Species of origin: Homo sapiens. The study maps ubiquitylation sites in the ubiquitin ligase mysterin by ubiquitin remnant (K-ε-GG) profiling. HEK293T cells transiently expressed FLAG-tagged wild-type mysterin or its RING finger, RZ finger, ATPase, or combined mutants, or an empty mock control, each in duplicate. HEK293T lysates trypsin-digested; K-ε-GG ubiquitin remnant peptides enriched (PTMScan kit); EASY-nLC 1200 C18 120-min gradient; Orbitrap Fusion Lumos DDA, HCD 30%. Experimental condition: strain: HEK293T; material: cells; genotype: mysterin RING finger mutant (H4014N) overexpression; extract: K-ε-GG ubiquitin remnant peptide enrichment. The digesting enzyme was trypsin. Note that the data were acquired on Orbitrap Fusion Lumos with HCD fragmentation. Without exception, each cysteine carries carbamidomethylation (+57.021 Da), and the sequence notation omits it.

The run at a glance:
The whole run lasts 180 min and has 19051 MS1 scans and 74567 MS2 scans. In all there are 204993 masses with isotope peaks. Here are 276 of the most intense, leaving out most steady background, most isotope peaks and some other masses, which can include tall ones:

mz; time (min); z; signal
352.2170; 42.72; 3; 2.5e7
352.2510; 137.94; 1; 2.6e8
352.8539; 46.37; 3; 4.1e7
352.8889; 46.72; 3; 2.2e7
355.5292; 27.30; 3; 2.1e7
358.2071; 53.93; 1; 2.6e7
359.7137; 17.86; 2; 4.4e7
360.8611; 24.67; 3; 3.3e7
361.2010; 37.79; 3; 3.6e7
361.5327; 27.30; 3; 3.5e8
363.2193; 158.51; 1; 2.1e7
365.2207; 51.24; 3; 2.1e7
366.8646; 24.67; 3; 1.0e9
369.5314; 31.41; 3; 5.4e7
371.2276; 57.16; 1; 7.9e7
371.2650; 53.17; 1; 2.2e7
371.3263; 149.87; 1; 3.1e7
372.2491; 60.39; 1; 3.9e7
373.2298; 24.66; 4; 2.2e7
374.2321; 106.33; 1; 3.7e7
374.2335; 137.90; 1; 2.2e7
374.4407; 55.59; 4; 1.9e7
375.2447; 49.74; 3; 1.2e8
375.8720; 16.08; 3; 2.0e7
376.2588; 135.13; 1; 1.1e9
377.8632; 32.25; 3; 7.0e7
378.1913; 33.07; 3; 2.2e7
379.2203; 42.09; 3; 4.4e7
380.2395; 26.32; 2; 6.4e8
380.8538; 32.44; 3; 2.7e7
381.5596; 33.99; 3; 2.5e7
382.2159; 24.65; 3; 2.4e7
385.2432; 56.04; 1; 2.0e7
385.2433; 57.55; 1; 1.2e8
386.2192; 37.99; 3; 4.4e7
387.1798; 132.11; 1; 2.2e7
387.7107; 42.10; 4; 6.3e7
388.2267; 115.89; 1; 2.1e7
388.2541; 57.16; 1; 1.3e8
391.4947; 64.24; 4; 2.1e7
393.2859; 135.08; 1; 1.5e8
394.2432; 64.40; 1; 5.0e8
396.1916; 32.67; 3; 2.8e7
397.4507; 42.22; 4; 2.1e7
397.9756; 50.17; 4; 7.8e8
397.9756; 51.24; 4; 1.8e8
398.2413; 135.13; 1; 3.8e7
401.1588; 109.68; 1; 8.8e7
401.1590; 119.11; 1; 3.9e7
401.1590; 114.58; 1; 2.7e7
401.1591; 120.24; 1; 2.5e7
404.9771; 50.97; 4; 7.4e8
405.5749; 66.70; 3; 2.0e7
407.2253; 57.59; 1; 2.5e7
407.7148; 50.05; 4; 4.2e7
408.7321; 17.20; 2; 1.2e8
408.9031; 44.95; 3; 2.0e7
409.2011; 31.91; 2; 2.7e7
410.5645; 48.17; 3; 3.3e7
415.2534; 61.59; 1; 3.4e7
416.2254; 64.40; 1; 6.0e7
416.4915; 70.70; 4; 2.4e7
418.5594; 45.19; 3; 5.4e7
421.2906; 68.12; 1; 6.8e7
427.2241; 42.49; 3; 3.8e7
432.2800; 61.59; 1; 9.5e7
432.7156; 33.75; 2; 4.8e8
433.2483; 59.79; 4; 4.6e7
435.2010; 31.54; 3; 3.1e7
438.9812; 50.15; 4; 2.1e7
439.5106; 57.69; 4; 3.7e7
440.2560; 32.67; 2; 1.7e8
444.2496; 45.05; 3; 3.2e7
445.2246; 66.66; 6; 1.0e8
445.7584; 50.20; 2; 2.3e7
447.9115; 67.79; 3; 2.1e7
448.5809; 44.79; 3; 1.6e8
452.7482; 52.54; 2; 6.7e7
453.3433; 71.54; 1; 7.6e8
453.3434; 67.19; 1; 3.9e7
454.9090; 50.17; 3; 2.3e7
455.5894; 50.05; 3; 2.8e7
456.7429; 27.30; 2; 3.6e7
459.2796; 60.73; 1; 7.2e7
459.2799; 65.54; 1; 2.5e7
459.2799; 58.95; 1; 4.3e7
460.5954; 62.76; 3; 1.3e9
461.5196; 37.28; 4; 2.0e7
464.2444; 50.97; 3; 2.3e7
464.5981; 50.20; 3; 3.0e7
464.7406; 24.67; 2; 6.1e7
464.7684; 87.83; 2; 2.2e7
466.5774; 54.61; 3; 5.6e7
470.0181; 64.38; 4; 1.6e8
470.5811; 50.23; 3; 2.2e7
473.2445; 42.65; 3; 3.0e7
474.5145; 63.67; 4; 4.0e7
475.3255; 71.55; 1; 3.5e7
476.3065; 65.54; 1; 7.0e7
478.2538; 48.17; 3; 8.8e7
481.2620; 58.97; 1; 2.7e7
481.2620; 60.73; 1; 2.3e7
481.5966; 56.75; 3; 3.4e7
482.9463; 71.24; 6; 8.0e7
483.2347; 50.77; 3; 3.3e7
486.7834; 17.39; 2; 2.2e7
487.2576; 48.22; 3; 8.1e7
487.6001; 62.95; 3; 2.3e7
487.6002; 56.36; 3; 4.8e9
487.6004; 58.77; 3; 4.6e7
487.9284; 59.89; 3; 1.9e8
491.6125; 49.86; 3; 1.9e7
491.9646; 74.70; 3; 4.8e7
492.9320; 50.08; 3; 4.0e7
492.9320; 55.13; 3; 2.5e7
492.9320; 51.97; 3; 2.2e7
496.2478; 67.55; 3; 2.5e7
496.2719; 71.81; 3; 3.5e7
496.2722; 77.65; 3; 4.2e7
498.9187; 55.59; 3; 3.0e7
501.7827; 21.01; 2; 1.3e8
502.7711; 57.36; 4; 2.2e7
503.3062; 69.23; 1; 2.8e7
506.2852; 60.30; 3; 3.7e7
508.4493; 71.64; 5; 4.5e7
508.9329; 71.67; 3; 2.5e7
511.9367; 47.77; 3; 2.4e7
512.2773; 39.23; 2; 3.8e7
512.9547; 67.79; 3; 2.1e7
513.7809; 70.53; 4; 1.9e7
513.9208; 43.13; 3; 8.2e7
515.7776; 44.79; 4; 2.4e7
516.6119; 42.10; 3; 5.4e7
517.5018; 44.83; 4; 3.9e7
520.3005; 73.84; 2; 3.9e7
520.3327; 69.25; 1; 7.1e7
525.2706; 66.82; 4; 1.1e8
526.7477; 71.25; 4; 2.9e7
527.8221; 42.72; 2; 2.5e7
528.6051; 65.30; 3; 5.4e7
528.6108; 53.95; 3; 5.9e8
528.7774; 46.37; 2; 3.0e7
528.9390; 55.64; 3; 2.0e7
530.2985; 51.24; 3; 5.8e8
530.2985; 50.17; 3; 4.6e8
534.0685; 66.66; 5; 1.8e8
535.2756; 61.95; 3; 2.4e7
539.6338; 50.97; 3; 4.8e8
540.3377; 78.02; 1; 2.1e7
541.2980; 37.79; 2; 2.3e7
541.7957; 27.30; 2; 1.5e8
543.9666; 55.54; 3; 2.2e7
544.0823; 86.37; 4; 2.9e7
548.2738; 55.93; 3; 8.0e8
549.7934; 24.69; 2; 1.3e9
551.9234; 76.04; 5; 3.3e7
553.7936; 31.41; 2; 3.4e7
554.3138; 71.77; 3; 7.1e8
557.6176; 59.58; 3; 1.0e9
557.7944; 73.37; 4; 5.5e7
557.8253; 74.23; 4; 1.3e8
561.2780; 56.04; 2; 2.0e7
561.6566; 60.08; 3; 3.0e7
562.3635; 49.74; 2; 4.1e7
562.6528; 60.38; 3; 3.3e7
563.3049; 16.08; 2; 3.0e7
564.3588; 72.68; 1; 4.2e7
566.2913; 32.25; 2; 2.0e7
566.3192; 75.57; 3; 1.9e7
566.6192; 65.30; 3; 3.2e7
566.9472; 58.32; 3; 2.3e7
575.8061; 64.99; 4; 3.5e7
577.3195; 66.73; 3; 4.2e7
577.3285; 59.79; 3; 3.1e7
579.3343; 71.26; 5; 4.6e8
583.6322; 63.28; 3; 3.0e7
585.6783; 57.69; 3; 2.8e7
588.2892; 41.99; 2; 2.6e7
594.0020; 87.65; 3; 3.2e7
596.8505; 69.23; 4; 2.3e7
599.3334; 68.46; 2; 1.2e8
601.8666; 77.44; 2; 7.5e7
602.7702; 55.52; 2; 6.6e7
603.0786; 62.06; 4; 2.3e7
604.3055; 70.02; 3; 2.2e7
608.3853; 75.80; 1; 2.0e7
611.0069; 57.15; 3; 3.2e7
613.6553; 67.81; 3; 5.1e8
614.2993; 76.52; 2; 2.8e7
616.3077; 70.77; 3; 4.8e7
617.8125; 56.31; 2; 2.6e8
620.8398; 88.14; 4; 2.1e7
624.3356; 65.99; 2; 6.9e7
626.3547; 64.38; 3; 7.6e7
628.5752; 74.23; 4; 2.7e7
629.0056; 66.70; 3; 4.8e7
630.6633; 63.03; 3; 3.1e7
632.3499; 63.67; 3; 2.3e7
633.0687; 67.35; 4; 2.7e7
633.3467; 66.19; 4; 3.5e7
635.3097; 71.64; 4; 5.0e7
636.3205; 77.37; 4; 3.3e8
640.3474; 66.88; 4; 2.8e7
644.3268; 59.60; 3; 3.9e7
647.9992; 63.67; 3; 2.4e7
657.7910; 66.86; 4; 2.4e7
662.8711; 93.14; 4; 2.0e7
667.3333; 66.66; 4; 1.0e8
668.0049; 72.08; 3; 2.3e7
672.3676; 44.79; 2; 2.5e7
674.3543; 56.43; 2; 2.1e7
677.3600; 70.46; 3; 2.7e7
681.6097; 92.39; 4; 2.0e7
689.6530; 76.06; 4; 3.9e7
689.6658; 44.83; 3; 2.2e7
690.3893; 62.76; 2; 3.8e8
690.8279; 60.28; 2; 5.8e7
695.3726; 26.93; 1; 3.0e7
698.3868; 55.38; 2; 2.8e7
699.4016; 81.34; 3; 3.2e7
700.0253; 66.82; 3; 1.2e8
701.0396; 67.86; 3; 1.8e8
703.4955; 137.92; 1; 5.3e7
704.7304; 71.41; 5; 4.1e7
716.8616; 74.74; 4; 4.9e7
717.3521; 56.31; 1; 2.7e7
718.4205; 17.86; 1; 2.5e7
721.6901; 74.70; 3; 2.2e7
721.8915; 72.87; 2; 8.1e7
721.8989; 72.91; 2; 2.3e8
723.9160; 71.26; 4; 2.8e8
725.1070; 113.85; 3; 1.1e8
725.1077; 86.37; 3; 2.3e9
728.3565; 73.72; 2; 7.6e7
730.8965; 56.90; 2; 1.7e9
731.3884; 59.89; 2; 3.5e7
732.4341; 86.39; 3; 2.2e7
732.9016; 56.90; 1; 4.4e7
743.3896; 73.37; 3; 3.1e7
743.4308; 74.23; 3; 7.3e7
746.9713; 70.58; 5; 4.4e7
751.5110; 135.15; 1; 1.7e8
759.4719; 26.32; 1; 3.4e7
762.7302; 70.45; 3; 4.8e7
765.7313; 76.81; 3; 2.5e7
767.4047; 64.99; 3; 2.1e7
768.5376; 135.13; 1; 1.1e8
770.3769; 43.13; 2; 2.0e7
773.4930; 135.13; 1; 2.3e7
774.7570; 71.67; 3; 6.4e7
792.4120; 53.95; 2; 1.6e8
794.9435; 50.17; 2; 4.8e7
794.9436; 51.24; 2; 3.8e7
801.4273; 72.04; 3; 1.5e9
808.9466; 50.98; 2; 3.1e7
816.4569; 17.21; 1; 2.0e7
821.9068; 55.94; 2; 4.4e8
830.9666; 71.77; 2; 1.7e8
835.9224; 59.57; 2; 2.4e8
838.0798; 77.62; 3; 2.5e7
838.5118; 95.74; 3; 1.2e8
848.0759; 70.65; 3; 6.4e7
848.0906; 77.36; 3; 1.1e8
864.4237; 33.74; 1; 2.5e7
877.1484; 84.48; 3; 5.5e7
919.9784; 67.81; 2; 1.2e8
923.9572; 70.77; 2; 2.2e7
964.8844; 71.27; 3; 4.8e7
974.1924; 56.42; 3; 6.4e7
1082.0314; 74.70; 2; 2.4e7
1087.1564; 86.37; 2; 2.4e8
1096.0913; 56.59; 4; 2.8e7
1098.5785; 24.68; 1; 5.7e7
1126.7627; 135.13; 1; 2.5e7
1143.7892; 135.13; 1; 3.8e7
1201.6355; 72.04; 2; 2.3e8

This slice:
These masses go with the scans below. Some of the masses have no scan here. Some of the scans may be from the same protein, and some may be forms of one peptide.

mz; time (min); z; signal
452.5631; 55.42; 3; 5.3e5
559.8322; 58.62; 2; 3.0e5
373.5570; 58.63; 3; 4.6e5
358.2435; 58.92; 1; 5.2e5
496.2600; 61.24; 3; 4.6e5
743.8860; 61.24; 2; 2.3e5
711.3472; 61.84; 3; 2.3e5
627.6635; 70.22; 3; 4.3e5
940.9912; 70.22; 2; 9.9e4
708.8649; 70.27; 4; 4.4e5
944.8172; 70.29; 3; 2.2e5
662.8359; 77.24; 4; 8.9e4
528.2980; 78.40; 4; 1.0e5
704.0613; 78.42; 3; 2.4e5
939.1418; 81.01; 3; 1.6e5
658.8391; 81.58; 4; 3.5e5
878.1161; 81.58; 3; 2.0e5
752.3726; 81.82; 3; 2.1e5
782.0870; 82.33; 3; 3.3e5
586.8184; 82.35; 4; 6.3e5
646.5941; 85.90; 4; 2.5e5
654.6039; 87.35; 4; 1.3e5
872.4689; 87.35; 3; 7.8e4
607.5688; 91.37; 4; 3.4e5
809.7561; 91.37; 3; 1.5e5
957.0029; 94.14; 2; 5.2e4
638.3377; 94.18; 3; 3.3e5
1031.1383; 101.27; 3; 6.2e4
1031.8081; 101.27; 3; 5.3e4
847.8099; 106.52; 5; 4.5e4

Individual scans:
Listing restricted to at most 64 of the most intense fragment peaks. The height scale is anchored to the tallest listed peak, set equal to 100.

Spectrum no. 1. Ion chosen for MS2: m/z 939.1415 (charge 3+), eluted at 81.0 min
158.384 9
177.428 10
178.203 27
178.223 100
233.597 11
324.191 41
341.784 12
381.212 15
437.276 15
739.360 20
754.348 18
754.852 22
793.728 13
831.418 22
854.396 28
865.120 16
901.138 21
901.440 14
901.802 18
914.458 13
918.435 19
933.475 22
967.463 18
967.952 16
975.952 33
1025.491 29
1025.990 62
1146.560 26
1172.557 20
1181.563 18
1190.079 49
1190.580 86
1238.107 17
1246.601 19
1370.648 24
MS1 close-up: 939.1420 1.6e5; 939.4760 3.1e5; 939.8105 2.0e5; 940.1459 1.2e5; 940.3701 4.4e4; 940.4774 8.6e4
Sequence: [Gln->pyro-Glu]-QIVLSK[GG]VDQSLHTNTSLDAASEYAK 99%
From: Neurolysin, mitochondrial (NLN, Q9BYT8)
Assigned peaks: y21²⁺+i (1190.580), y19²⁺+i (1025.990), y21²⁺ (1190.079), b3 (324.191), y18²⁺ (975.952), y19²⁺ (1025.491), y8 (854.396), y20²⁺ (1146.560), y13 (1370.648), y22³⁺ (831.418), precursor-NH3³⁺ (933.475), y14²⁺+i (754.852), y7 (739.360), y17²⁺ (918.435), y22²⁺ (1246.601), y9 (967.463), y21-NH3²⁺ (1181.563), y14²⁺ (754.348), y22-NH3²⁺ (1238.107), y3 (381.212), b4 (437.276)

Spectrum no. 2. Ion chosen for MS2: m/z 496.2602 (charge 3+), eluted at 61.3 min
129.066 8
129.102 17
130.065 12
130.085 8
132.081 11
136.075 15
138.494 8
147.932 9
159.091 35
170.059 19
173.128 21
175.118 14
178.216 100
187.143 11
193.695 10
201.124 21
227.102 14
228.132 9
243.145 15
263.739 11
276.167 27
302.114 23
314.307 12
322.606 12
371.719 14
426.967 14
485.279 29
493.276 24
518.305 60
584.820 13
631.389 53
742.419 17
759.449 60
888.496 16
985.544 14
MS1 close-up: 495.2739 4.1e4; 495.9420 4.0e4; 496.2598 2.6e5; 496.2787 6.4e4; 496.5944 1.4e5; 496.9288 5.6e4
Sequence: WDLSPEQIK[GG]TR 99%
From: Neurolysin, mitochondrial (NLN, Q9BYT8)
Assigned peaks: y3 (518.305), y5 (759.449), y4 (631.389), Imm-W (159.091), y2 (276.167), y7²⁺ (493.276), b2 (302.114), int(LS-CO) (173.128), int(LS) (201.124), y5-NH3 (742.419), y6 (888.496), int(PE) (227.102), y1 (175.118), y5-NH3²⁺ (371.719), y7 (985.544), y9-NH3²⁺ (584.820)

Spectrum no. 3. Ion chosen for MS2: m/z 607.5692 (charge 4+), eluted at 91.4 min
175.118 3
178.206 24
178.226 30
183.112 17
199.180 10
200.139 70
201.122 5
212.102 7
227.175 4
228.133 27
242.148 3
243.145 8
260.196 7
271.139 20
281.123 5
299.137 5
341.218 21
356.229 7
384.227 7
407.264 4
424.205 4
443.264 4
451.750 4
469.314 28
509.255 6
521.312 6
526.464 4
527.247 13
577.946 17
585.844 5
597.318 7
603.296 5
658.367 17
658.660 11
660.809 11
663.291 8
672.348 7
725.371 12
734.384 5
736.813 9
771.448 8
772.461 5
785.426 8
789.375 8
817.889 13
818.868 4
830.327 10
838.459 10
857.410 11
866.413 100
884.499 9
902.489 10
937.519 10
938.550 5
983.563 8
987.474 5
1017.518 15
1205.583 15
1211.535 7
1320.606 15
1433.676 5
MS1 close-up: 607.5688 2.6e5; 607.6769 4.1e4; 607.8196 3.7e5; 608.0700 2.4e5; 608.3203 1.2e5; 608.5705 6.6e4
Sequence: NLILK[GG]PGGSLDGMDMLHNFLK 99%
From: Neurolysin, mitochondrial (NLN, Q9BYT8)
Assigned peaks: y16²⁺ (866.413), a2 (200.139), int(ILK[GG]) (469.314), b2 (228.133), b3 (341.218), y16³⁺ (577.946), int(SL-H2O) (183.112), y5 (658.367), y11 (1320.606), y8 (1017.518), y10 (1205.583), int(PGGSLD) (527.247), y15²⁺ (817.889), y17³⁺ (658.660), y16-H2O²⁺ (857.410), y11²⁺ (660.809), int(LI-CO) (199.180), y7 (902.489), y6 (771.448), y14²⁺ (789.375), y2 (260.196), int(LK[GG]) (356.229), int(PGG) (212.102), y4 (521.312), y8²⁺ (509.255), y17²⁺ (987.474), y10²⁺ (603.296), int(SL) (201.122), y12 (1433.676), int(PGGS) (299.137), int(LI) (227.175), y3 (407.264), y7²⁺ (451.750)

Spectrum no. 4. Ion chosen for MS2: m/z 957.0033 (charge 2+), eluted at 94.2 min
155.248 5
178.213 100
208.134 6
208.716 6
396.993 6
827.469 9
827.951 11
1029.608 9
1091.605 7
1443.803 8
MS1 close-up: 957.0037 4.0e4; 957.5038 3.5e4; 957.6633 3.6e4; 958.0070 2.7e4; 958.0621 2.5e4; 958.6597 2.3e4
Sequence: DGSPIADDLLEK[GG]LVASR 60%
From: Neurolysin, mitochondrial (NLN, Q9BYT8), if the peptide is right
Assigned peaks: y8 (1029.608), y14²⁺ (827.469), y12 (1443.803)

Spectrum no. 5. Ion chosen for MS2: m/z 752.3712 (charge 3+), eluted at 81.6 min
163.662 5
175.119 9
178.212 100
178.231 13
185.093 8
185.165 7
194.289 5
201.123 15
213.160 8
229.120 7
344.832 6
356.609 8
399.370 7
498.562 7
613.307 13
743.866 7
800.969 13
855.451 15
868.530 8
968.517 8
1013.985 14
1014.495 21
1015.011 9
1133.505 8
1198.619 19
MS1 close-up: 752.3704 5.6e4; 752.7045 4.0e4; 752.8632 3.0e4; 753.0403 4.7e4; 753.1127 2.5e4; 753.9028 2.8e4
Sequence: VEPSDN[Deamidated]GPLFTELK[GG]FYQR 90%
From: Serine/threonine-protein kinase VRK1 (VRK1, Q99986)
Assigned peaks: y16²⁺+i (1014.495), y8 (1198.619), y5 (855.451), a2 (201.123), y16²⁺ (1013.985), y4 (613.307), y1 (175.119), y6 (968.517), b2 (229.120)

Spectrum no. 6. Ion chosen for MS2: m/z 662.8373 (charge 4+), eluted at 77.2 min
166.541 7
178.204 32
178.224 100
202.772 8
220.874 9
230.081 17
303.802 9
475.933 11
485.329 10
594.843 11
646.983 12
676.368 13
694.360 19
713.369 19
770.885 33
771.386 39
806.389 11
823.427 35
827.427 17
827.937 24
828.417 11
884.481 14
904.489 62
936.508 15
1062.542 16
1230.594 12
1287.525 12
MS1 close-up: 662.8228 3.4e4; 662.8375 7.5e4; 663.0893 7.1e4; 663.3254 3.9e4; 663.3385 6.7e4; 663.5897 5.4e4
Sequence: YM[Oxidation]ETVK[GG]LLDYTEKPLYENLR 90%
From: Serine/threonine-protein kinase VRK1 (VRK1, Q99986)
Assigned peaks: y7 (904.489), y12²⁺+i (771.386), y12²⁺ (770.885), y13²⁺+i (827.937), y11²⁺ (713.369), y13²⁺ (827.427)

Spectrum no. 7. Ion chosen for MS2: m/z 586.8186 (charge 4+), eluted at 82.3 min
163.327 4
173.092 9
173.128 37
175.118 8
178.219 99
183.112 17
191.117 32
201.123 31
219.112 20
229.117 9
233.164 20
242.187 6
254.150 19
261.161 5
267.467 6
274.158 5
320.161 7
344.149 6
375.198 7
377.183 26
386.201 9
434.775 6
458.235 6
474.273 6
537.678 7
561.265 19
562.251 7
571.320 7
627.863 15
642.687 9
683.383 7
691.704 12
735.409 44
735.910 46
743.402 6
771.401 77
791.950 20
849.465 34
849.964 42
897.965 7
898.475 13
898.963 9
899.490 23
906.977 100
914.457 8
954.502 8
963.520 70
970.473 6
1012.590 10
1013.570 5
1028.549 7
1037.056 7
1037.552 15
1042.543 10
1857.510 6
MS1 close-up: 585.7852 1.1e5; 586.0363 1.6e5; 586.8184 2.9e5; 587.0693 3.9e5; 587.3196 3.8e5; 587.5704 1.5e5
Sequence: VTAFLDDLSQK[GG]LKPLGEAER 98%
From: Neurolysin, mitochondrial (NLN, Q9BYT8)
Assigned peaks: y15²⁺ (906.977), y7 (771.401), y16²⁺ (963.520), y12²⁺+i (735.910), y12²⁺ (735.409), y14²⁺+i (849.964), a2 (173.128), y14²⁺ (849.465), int(AF-CO) (191.117), b2 (201.123), y8 (899.490), int(FL-CO) (233.164), int(AF) (219.112), y13²⁺ (791.950), y5 (561.265), b3-H2O (254.150), b2-H2O (183.112), y10²⁺ (627.863), y17²⁺+i (1037.552), y15-NH3²⁺ (898.475), y17³⁺ (691.704), y9 (1012.590), int(TA) (173.092), int(LD) (229.117), y16³⁺ (642.687), y7²⁺ (386.201), y16-H2O²⁺ (954.502), y1 (175.118), y11-NH3²⁺ (683.383), y17²⁺ (1037.056), int(TAF) (320.161), y17-NH3²⁺ (1028.549), y3 (375.198), int(LSQK[GG]) (571.320), y15-H2O²⁺ (897.965), int(SQK[GG]) (458.235), int(LK) (242.187), int(FL) (261.161)

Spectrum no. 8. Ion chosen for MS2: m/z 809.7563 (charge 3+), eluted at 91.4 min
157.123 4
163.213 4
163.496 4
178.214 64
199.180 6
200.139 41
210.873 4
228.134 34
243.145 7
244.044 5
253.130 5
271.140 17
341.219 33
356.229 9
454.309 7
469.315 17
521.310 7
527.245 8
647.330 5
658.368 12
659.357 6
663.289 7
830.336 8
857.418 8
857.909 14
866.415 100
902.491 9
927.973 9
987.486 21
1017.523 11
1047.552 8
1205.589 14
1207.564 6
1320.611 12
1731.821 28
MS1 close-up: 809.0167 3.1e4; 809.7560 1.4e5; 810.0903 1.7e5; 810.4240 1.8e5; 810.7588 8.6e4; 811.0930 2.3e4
Same neutral mass as scan 3, at another charge and at about the same time. Recurring here: that scan's y4, y5, y7, y8, y10, y11, y16²⁺ and y17²⁺.
Sequence: NLILK[GG]PGGSLDGMDMLHNFLK 99%
From: Neurolysin, mitochondrial (NLN, Q9BYT8)
Assigned peaks: y16²⁺ (866.415), a2 (200.139), b2 (228.134), b3 (341.219), y16 (1731.821), y17²⁺ (987.486), int(ILK[GG]) (469.315), y10 (1205.589), y16-NH3²⁺ (857.909), y11 (1320.611), y5 (658.368), y8 (1017.523), int(LK[GG]) (356.229), y7 (902.491), int(PGGSLD) (527.245), y16-H2O²⁺ (857.418), y4 (521.310), b4 (454.309)

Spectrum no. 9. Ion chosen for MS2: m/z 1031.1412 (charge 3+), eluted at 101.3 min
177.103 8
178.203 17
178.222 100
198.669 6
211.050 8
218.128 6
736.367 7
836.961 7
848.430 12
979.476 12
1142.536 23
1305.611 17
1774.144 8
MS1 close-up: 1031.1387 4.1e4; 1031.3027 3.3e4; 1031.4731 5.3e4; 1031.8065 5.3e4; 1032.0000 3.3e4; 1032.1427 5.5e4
Sequence: GFEYDGK[GG]INAWDLYYYMTQTEELK 60%
From: Neurolysin, mitochondrial (NLN, Q9BYT8), if the peptide is right
Assigned peaks: y9 (1142.536), y10 (1305.611), y7 (848.430), y8 (979.476), a2 (177.103)

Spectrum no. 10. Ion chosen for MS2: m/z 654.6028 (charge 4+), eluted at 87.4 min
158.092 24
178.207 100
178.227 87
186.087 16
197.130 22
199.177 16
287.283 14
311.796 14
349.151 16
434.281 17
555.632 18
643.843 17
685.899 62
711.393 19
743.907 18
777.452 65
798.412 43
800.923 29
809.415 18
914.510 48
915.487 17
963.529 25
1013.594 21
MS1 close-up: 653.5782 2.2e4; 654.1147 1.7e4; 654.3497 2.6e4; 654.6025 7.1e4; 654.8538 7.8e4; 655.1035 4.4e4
Sequence: NAYK[GG]TPLLDDPVFIHPSSVLFK 90%
From: Probable ATP-dependent RNA helicase DHX37 (DHX37, Q8IY37)
Assigned peaks: y7 (777.452), y12²⁺ (685.899), y8 (914.510), y14²⁺ (800.923), a2 (158.092), b2 (186.087), b3 (349.151)

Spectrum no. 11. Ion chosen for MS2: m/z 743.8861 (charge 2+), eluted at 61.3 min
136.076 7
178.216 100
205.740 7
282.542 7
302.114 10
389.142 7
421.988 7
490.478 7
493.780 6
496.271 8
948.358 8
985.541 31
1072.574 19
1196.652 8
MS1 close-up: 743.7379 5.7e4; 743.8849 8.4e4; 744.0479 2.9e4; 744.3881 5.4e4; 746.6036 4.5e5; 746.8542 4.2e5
Sequence: WDLSPEQIK[GG]TR 90%
From: Neurolysin, mitochondrial (NLN, Q9BYT8)
Assigned peaks: y7 (985.541), y8 (1072.574), b2 (302.114)

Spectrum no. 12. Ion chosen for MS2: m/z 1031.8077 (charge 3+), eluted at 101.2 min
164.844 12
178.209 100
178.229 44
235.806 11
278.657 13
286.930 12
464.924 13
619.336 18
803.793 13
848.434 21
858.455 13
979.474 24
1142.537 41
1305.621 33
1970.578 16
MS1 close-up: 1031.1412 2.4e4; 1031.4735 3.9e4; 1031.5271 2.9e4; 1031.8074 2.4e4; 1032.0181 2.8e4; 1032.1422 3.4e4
Sequence: GFEYDGK[GG]INAWDLYYYMTQTEELK as its M+2 isotope 60%
From: Neurolysin, mitochondrial (NLN, Q9BYT8), if the peptide is right
Assigned peaks: y9 (1142.537), y8 (979.474), y7 (848.434)

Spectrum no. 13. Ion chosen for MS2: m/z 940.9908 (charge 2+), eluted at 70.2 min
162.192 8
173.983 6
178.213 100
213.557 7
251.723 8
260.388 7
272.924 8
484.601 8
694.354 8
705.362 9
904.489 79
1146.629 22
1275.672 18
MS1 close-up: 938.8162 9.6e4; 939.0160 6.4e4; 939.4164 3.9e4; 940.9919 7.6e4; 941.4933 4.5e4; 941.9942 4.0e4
Sequence: LLDYTEK[GG]PLYENLR 90%
From: Serine/threonine-protein kinase VRK1 (VRK1, Q99986)
Assigned peaks: y7 (904.489), y8 (1146.629), y9 (1275.672), y5 (694.354)

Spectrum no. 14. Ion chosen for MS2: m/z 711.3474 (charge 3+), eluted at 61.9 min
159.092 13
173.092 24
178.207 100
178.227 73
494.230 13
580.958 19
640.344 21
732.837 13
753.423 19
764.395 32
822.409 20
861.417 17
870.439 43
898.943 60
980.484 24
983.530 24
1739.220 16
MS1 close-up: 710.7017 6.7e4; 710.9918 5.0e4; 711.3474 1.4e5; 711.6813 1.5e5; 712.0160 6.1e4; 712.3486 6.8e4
Sequence: unassigned

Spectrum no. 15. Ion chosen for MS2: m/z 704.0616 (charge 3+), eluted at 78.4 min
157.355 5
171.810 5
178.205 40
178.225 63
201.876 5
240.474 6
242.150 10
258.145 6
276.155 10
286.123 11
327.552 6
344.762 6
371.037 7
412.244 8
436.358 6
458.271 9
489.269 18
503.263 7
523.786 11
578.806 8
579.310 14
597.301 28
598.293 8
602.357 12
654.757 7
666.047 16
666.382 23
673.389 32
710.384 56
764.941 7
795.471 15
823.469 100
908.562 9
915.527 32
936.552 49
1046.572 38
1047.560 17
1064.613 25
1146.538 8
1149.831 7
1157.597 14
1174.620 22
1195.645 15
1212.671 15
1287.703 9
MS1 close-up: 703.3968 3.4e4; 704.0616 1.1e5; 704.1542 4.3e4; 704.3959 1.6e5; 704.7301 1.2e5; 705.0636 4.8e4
Sequence: RPVEDLILQMK[GG]ALNVEK 99%
From: Probable ATP-dependent RNA helicase DHX37 (DHX37, Q8IY37)
Assigned peaks: b7 (823.469), b6 (710.384), b8 (936.552), y8 (1046.572), y6 (673.389), y7 (915.527), b5 (597.301), b9 (1064.613), y9 (1174.620), y4 (489.269), b10 (1195.645), a7 (795.471), y9-NH3 (1157.597), y9-NH3²⁺ (579.310), y5 (602.357), y8²⁺ (523.786), int(LQ) (242.150), y2 (276.155), y10 (1287.703), a8 (908.562), y7²⁺ (458.271), y9-H2O²⁺ (578.806), b7²⁺ (412.244), y2-H2O (258.145)

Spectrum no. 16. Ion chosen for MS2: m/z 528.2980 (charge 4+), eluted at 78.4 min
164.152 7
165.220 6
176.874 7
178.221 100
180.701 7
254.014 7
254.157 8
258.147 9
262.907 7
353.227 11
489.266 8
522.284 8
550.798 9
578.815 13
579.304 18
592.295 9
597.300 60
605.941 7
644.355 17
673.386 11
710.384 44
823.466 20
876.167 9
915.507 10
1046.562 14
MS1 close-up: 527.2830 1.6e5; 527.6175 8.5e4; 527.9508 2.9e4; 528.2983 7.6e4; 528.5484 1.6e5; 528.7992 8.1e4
Same neutral mass as scan 15, at another charge and at about the same time. The peaks in common include that scan's b5, b6, b7, y4, y6 and y8.
Sequence: RPVEDLILQMK[GG]ALNVEK 99%
From: Probable ATP-dependent RNA helicase DHX37 (DHX37, Q8IY37)
Assigned peaks: b5 (597.300), b6 (710.384), b7 (823.466), y9-NH3²⁺ (579.304), y10²⁺ (644.355), y8 (1046.562), y9-H2O²⁺ (578.815), y6 (673.386), b3 (353.227), y2-H2O (258.147), y4 (489.266), b2 (254.157)

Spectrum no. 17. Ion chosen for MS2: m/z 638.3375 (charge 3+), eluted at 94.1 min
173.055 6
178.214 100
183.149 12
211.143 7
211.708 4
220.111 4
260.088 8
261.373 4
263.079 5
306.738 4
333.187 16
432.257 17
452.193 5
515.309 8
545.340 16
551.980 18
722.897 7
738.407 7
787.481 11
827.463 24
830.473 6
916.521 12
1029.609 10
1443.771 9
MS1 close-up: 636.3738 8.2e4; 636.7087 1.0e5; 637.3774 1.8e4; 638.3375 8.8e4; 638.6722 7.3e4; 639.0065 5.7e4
Sequence: DGSPIADDLLEK[GG]LVASR 99%
From: Neurolysin, mitochondrial (NLN, Q9BYT8)
Assigned peaks: y14²⁺ (827.463), y14³⁺ (551.980), y4 (432.257), y3 (333.187), y5 (545.340), y7 (916.521), int(PI-CO) (183.149), y6 (787.481), y8 (1029.609), y12 (1443.771), b3 (260.088), y8²⁺ (515.309), int(PI) (211.143), b2 (173.055)

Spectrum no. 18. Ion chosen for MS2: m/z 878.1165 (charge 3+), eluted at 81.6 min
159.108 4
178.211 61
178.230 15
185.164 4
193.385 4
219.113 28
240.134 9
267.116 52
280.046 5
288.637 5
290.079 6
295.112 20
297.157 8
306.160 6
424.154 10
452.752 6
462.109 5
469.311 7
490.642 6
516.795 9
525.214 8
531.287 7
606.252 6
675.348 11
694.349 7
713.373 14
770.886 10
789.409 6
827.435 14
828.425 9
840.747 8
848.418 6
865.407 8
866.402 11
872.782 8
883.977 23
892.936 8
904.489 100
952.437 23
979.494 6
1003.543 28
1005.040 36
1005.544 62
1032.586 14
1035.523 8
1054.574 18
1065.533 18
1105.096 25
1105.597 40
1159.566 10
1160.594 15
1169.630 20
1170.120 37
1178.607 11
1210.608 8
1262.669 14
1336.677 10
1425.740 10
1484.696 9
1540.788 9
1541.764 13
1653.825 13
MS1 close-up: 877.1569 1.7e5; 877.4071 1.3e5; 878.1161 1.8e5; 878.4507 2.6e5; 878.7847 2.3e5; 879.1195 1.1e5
Compared with scan 6, the neutral mass is about 15.99 Da lighter. The peaks in common include that scan's y7, y11²⁺, y12²⁺ and y13²⁺.
Sequence: YMETVK[GG]LLDYTEKPLYENLR 99%
From: Serine/threonine-protein kinase VRK1 (VRK1, Q99986)
Assigned peaks: y7 (904.489), y15²⁺+i (1005.544), a2 (267.116), y17²⁺+i (1105.597), y15²⁺ (1005.040), y17²⁺ (1105.096), y14²⁺ (883.977), b2 (295.112), y18²⁺ (1169.630), y16²⁺ (1054.574), y10 (1262.669), y13²⁺ (827.435), y11²⁺ (713.373), y8 (1032.586), b6 (866.402), b3 (424.154), y12²⁺ (770.886), y11 (1425.740), y8²⁺ (516.795), int(K[GG]LL) (469.311), y4 (531.287), y5 (694.349), b7 (979.494), y7²⁺ (452.752), b5-H2O (606.252)

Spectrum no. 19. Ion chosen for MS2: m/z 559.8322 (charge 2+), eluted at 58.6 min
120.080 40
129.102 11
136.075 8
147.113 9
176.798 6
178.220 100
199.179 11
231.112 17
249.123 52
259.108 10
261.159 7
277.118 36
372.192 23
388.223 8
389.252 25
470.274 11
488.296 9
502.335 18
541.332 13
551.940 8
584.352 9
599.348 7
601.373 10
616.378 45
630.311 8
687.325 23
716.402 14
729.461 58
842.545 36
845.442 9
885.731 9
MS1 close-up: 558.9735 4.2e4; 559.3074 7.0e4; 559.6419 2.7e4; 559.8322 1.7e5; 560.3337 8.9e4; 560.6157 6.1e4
Sequence: EFILNLK[GG]K 98%
From: Neurolysin, mitochondrial (NLN, Q9BYT8)
Assigned peaks: y5 (729.461), a2 (249.123), y4 (616.378), Imm-F (120.080), b2 (277.118), y6 (842.545), y2 (389.252), b3-H2O (372.192), y3 (502.335), y1-H2O (129.102), int(NLK[GG]) (470.274), b2-H2O (259.108), y1 (147.113), int(FI) (261.159), y4-NH3 (599.348)

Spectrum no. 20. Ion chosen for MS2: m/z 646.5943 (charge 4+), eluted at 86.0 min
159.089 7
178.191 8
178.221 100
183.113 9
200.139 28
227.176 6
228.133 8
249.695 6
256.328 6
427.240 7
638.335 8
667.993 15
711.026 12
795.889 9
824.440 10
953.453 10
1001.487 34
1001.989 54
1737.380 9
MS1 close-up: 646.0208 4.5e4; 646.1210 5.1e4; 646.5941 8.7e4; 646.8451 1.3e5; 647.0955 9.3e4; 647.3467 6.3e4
Sequence: NLILKPGGSLDGMDMLHNFLK[GG]R 55%
From: Neurolysin, mitochondrial (NLN, Q9BYT8), if the peptide is right
Assigned peaks: y17²⁺+i (1001.989), y17²⁺ (1001.487), a2 (200.139), y17³⁺ (667.993), y12²⁺ (795.889), b2 (228.133)

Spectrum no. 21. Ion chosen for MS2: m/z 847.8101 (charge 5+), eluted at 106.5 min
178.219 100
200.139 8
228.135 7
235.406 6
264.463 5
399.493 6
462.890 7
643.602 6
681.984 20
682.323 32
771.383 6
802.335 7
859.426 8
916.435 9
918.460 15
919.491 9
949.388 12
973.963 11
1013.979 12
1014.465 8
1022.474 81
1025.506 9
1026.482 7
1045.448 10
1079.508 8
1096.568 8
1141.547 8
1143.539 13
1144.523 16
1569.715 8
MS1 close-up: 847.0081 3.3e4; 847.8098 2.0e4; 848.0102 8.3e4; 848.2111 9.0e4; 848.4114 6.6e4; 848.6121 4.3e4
Sequence: NLNEDDTFLVFSK[GG]AELGALPDDFIDSLEKTDDDKYK 60%
From: Neurolysin, mitochondrial (NLN, Q9BYT8), if the peptide is right
Assigned peaks: y17²⁺ (1022.474), y17³⁺+i (682.323), y17³⁺ (681.984), b10-NH3 (1144.523), b10-H2O (1143.539), y17-NH3²⁺ (1013.979), b8 (949.388), y16²⁺ (973.963), b9-NH3 (1045.448), y15²⁺ (916.435), y26³⁺ (1025.506), b19²⁺ (1096.568), a2 (200.139), y9 (1141.547), b7 (802.335), b2 (228.135)

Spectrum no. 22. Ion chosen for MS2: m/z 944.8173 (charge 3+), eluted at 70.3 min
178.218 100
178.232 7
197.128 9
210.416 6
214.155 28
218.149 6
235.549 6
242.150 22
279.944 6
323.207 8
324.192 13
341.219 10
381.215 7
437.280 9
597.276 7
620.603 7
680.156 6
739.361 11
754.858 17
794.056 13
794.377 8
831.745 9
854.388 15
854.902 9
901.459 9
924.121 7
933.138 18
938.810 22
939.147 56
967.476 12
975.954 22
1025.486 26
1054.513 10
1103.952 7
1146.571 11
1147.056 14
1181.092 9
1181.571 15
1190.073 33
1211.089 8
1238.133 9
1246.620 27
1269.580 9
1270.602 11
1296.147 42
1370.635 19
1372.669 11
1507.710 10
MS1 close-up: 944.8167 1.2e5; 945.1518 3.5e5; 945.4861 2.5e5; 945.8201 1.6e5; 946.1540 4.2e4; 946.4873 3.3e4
Compared with scan 1, this peptide measures about 17.03 Da heavier. Shared peaks include that scan's y8, y9, y13, y18²⁺, y19²⁺, y20²⁺, y21²⁺ and y22²⁺. Moved by the same mass: that scan's b3 to 341.219.
Sequence: QIVLSK[GG]VDQSLHTNTSLDAASEYAK 99%
From: Neurolysin, mitochondrial (NLN, Q9BYT8)
Assigned peaks: precursor-NH3³⁺ (939.147), y23²⁺ (1296.147), y21²⁺ (1190.073), a2 (214.155), y22²⁺ (1246.620), y19²⁺ (1025.486), y18²⁺ (975.954), precursor-H2O³⁺ (938.810), b2 (242.150), y13 (1370.635), y21-NH3²⁺ (1181.571), y8 (854.388), b3-NH3 (324.192), y9 (967.476), y20²⁺ (1146.571), y7 (739.361), y14 (1507.710), y10 (1054.513), b3 (341.219), y12 (1269.580), b4-NH3 (437.280), b3-H2O (323.207), y3 (381.215), y2 (218.149)

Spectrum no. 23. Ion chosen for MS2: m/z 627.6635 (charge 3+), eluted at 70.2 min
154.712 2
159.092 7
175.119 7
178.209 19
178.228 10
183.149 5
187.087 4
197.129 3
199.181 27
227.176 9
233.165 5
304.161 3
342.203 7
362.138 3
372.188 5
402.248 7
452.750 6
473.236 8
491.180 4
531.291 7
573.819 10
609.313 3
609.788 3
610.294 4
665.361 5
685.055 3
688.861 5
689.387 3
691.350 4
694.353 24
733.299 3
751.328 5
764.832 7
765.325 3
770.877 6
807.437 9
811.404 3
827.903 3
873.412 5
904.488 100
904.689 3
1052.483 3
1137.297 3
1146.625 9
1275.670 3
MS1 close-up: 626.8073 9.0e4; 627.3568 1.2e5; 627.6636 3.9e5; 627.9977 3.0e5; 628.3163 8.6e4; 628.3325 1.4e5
The same neutral mass as scan 13, at another charge and at about the same time. Recurring here: that scan's y5, y7, y8 and y9.
Sequence: LLDYTEK[GG]PLYENLR 99%
From: Serine/threonine-protein kinase VRK1 (VRK1, Q99986)
Assigned peaks: y7 (904.488), a2 (199.181), y5 (694.353), y8²⁺ (573.819), b2 (227.176), y8 (1146.625), y6 (807.437), int(TEK[GG]) (473.236), b3 (342.203), y4 (531.291), y3 (402.248), y1 (175.119), y7²⁺ (452.750), y10²⁺ (688.861), int(EK[GG]) (372.188), y12²⁺ (827.903), y9 (1275.670)

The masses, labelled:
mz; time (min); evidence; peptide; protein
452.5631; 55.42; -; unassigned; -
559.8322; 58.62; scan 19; EFILNLK[GG]K; NLN
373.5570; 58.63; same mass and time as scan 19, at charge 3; EFILNLK[GG]K; NLN
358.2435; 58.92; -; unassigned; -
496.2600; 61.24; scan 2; WDLSPEQIK[GG]TR; NLN
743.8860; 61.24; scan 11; WDLSPEQIK[GG]TR; NLN
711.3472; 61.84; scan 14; unassigned; -
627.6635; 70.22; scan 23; LLDYTEK[GG]PLYENLR; VRK1
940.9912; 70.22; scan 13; LLDYTEK[GG]PLYENLR; VRK1
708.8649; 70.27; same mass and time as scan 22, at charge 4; QIVLSK[GG]VDQSLHTNTSLDAASEYAK; NLN
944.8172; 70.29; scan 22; QIVLSK[GG]VDQSLHTNTSLDAASEYAK; NLN
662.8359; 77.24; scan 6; YM[Oxidation]ETVK[GG]LLDYTEKPLYENLR; VRK1
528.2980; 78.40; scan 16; RPVEDLILQMK[GG]ALNVEK; DHX37
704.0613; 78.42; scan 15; RPVEDLILQMK[GG]ALNVEK; DHX37
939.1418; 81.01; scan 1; [Gln->pyro-Glu]-QIVLSK[GG]VDQSLHTNTSLDAASEYAK; NLN
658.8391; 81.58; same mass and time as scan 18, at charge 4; YMETVK[GG]LLDYTEKPLYENLR; VRK1
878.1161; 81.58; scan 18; YMETVK[GG]LLDYTEKPLYENLR; VRK1
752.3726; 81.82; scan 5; VEPSDN[Deamidated]GPLFTELK[GG]FYQR; VRK1
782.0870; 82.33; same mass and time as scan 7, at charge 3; VTAFLDDLSQK[GG]LKPLGEAER; NLN
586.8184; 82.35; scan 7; VTAFLDDLSQK[GG]LKPLGEAER; NLN
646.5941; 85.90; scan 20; NLILKPGGSLDGMDMLHNFLK[GG]R (uncertain); NLN, if the peptide is right
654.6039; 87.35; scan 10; NAYK[GG]TPLLDDPVFIHPSSVLFK; DHX37
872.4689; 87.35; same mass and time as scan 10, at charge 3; NAYK[GG]TPLLDDPVFIHPSSVLFK; DHX37
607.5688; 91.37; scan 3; NLILK[GG]PGGSLDGMDMLHNFLK; NLN
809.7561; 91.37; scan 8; NLILK[GG]PGGSLDGMDMLHNFLK; NLN
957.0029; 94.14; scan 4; DGSPIADDLLEK[GG]LVASR (uncertain); NLN, if the peptide is right
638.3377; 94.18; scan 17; DGSPIADDLLEK[GG]LVASR; NLN
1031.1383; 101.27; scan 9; GFEYDGK[GG]INAWDLYYYMTQTEELK (uncertain); NLN, if the peptide is right
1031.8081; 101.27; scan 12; GFEYDGK[GG]INAWDLYYYMTQTEELK as its M+2 isotope (uncertain); NLN, if the peptide is right
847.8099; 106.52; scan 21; NLNEDDTFLVFSK[GG]AELGALPDDFIDSLEKTDDDKYK (uncertain); NLN, if the peptide is right

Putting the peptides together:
- Scans 1, 2, 3, 7, 8, 11, 17, 19 and 22: 6 peptides of Neurolysin, mitochondrial (NLN, Q9BYT8). These scans cover residues 50-60, 315-342, 551-567, 578-602 and 667-687 of its 704 residues. Scans 4, 9, 12, 20 and 21 may belong here too.
- Scans 5, 6, 13, 18 and 23: 3 peptides of Serine/threonine-protein kinase VRK1 (VRK1, Q99986). These scans cover residues 72-89 and 302-321 of its 396 residues.
- Scans 10, 15 and 16: 2 peptides of Probable ATP-dependent RNA helicase DHX37 (DHX37, Q8IY37). These scans cover residues 703-719 and 953-974 of its 1157 residues.